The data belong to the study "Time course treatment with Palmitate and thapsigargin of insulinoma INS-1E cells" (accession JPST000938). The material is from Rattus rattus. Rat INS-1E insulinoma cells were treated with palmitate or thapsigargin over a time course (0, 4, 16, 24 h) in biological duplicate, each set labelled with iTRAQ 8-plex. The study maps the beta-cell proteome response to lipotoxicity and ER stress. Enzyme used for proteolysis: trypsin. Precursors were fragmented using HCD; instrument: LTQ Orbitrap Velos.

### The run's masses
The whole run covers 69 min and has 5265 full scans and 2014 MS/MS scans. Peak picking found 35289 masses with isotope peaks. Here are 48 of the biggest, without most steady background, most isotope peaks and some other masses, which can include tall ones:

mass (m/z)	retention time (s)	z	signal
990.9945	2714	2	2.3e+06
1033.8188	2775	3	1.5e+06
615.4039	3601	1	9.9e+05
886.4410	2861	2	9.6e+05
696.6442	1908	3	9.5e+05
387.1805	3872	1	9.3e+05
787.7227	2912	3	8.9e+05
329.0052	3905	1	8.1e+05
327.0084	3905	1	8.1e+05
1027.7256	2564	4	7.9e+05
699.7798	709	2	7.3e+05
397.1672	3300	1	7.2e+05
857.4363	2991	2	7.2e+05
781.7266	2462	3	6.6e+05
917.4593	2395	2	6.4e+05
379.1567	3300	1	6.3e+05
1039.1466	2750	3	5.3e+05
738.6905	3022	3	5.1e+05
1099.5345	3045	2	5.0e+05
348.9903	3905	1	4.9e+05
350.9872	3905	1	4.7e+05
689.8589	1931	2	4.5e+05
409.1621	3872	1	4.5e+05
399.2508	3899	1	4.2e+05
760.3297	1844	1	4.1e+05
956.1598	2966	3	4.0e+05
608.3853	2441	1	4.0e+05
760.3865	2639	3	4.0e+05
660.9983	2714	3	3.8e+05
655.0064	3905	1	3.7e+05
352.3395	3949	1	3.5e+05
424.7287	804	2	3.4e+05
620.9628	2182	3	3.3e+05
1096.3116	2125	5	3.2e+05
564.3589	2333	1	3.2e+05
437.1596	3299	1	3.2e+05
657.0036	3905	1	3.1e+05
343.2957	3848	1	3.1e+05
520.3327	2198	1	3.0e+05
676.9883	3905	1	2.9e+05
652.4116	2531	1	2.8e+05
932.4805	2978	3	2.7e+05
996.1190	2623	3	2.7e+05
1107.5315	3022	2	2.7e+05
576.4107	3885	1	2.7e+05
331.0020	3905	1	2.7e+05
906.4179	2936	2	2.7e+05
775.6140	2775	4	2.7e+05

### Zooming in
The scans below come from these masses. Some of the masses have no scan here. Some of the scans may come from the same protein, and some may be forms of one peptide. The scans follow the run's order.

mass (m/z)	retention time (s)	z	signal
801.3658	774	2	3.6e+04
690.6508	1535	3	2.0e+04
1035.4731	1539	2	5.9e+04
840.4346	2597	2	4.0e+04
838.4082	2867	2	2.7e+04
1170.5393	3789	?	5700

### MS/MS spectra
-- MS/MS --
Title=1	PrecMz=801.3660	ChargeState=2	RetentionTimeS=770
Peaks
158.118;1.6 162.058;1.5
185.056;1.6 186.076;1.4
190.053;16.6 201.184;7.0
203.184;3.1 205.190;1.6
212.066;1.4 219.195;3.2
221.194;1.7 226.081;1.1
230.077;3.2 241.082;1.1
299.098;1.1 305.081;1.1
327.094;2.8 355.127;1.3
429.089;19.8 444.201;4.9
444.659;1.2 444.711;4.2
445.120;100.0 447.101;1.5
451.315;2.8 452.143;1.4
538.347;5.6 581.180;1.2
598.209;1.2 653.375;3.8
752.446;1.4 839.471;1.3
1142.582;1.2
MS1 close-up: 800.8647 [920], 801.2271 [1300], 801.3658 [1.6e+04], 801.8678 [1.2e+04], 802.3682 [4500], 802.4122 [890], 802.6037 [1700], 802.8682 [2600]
Sequence: (ac)-M(ox)DNNETSVDSK(itraq8) (very strong)
Peaks accounted for: 190.053 [b1], 538.347 [y2], 653.375 [y3], 451.315 [y1], 162.058 [a1], 752.446 [y4], 355.127 [b3-CH4SO], 839.471 [y5], 598.209 [b5-CH4SO], 241.082 [b2-CH4SO], 305.081 [b2]

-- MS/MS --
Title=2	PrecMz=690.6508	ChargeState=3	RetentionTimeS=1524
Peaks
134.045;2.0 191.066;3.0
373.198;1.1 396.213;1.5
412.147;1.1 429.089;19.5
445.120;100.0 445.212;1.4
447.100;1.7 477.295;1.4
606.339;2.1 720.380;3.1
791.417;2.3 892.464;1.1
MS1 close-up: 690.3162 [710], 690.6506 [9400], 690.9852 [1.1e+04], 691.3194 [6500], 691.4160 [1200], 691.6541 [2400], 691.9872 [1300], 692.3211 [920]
Sequence: (itraq8)-TAENATSGETLEENGAGD (strong)
Peaks accounted for: 720.380 [b4], 191.066 [y2], 791.417 [b5], 606.339 [b3], 134.045 [y1], 477.295 [b2], 892.464 [b6]

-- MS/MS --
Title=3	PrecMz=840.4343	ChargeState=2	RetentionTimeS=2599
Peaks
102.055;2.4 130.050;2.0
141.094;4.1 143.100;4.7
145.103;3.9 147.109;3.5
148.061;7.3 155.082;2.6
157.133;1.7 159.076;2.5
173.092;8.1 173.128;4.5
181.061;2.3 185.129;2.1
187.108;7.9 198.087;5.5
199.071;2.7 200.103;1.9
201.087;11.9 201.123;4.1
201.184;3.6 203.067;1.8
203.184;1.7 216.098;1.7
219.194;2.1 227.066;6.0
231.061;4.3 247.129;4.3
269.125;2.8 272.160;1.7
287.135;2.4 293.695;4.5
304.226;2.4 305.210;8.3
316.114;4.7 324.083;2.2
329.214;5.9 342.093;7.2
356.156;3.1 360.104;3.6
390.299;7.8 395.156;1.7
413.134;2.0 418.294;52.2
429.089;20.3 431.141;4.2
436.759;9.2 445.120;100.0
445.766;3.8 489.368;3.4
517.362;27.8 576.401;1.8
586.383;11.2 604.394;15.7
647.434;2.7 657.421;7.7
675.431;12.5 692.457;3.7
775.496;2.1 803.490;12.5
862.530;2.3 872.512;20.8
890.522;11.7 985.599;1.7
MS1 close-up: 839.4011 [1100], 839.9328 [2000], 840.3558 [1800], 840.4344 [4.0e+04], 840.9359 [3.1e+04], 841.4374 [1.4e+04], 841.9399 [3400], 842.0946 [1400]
Sequence: (itraq8)-IVSAQSLAEDDVE (very strong)
Peaks accounted for: 418.294 [b1], 517.362 [b2], 872.512 [b6-H2O], 604.394 [b3], 675.431 [b4], 803.490 [b5], 201.087 [AE internal], 890.522 [b6], 586.383 [b3-H2O], 305.210 [whole tag], 173.092 [AE-CO internal], 187.108 [VS internal], 390.299 [a1], 657.421 [b4-H2O], 148.061 [y1], 342.093 [EDD-H2O internal], 198.087 [QS-H2O internal], 316.114 [AED internal], 173.128 [SL-CO internal], 247.129 [y2], 231.061 [DD internal], 431.141 [AEDD internal], 201.123 [SL internal], 360.104 [EDD internal], 489.368 [a2], 269.125 [SAQ-H2O internal], 647.434 [a4], 159.076 [SA internal], 287.135 [SAQ internal], 102.055 [immonium E], 862.530 [a6], 185.129 [LA internal], 775.496 [a5], 130.050 [y1-H2O], 200.103 [AQ internal], 203.067 [DD-CO internal], 576.401 [a3], 216.098 [QS internal], 985.599 [b7-H2O], 272.160 [SLA internal], 157.133 [LA-CO internal]

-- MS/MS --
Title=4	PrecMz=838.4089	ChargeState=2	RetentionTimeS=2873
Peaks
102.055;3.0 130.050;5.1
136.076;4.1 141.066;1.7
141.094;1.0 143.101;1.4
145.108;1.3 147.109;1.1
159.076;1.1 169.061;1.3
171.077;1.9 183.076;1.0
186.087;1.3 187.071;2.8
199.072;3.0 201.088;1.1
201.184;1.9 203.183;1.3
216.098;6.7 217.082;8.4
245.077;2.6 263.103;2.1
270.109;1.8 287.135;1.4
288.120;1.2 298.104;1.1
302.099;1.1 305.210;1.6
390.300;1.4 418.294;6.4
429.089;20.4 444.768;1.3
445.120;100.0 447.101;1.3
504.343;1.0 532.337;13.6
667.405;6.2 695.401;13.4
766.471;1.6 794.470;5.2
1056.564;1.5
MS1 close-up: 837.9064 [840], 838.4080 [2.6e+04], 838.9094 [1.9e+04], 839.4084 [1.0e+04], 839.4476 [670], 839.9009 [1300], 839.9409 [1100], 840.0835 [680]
Sequence: (itraq8)-LNYVFDEGEANT (strong)
Peaks accounted for: 532.337 [b2], 695.401 [b3], 217.082 [y2-NH3], 216.098 [y2-H2O], 418.294 [b1], 667.405 [a3], 794.470 [b4], 136.076 [immonium Y], 102.055 [y1-H2O], 305.210 [whole tag], 766.471 [a4], 1056.564 [b6], 287.135 [y3-H2O], 390.300 [a1], 288.120 [y3-NH3], 302.099 [DEG internal], 504.343 [a2]

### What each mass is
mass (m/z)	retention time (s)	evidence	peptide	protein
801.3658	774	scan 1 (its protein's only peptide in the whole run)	(ac)-M(ox)DNNETSVDSK(itraq8)	Casp3 (rests on one peptide)
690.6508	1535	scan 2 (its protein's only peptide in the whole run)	(itraq8)-TAENATSGETLEENGAGD	Pa2g4 (rests on one peptide)
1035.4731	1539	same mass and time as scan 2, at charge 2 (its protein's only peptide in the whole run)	(itraq8)-TAENATSGETLEENGAGD	Pa2g4 (rests on one peptide)
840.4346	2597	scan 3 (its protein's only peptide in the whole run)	(itraq8)-IVSAQSLAEDDVE	Tomm20 (rests on one peptide)
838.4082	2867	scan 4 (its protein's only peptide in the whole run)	(itraq8)-LNYVFDEGEANT	Plcxd3 (rests on one peptide)
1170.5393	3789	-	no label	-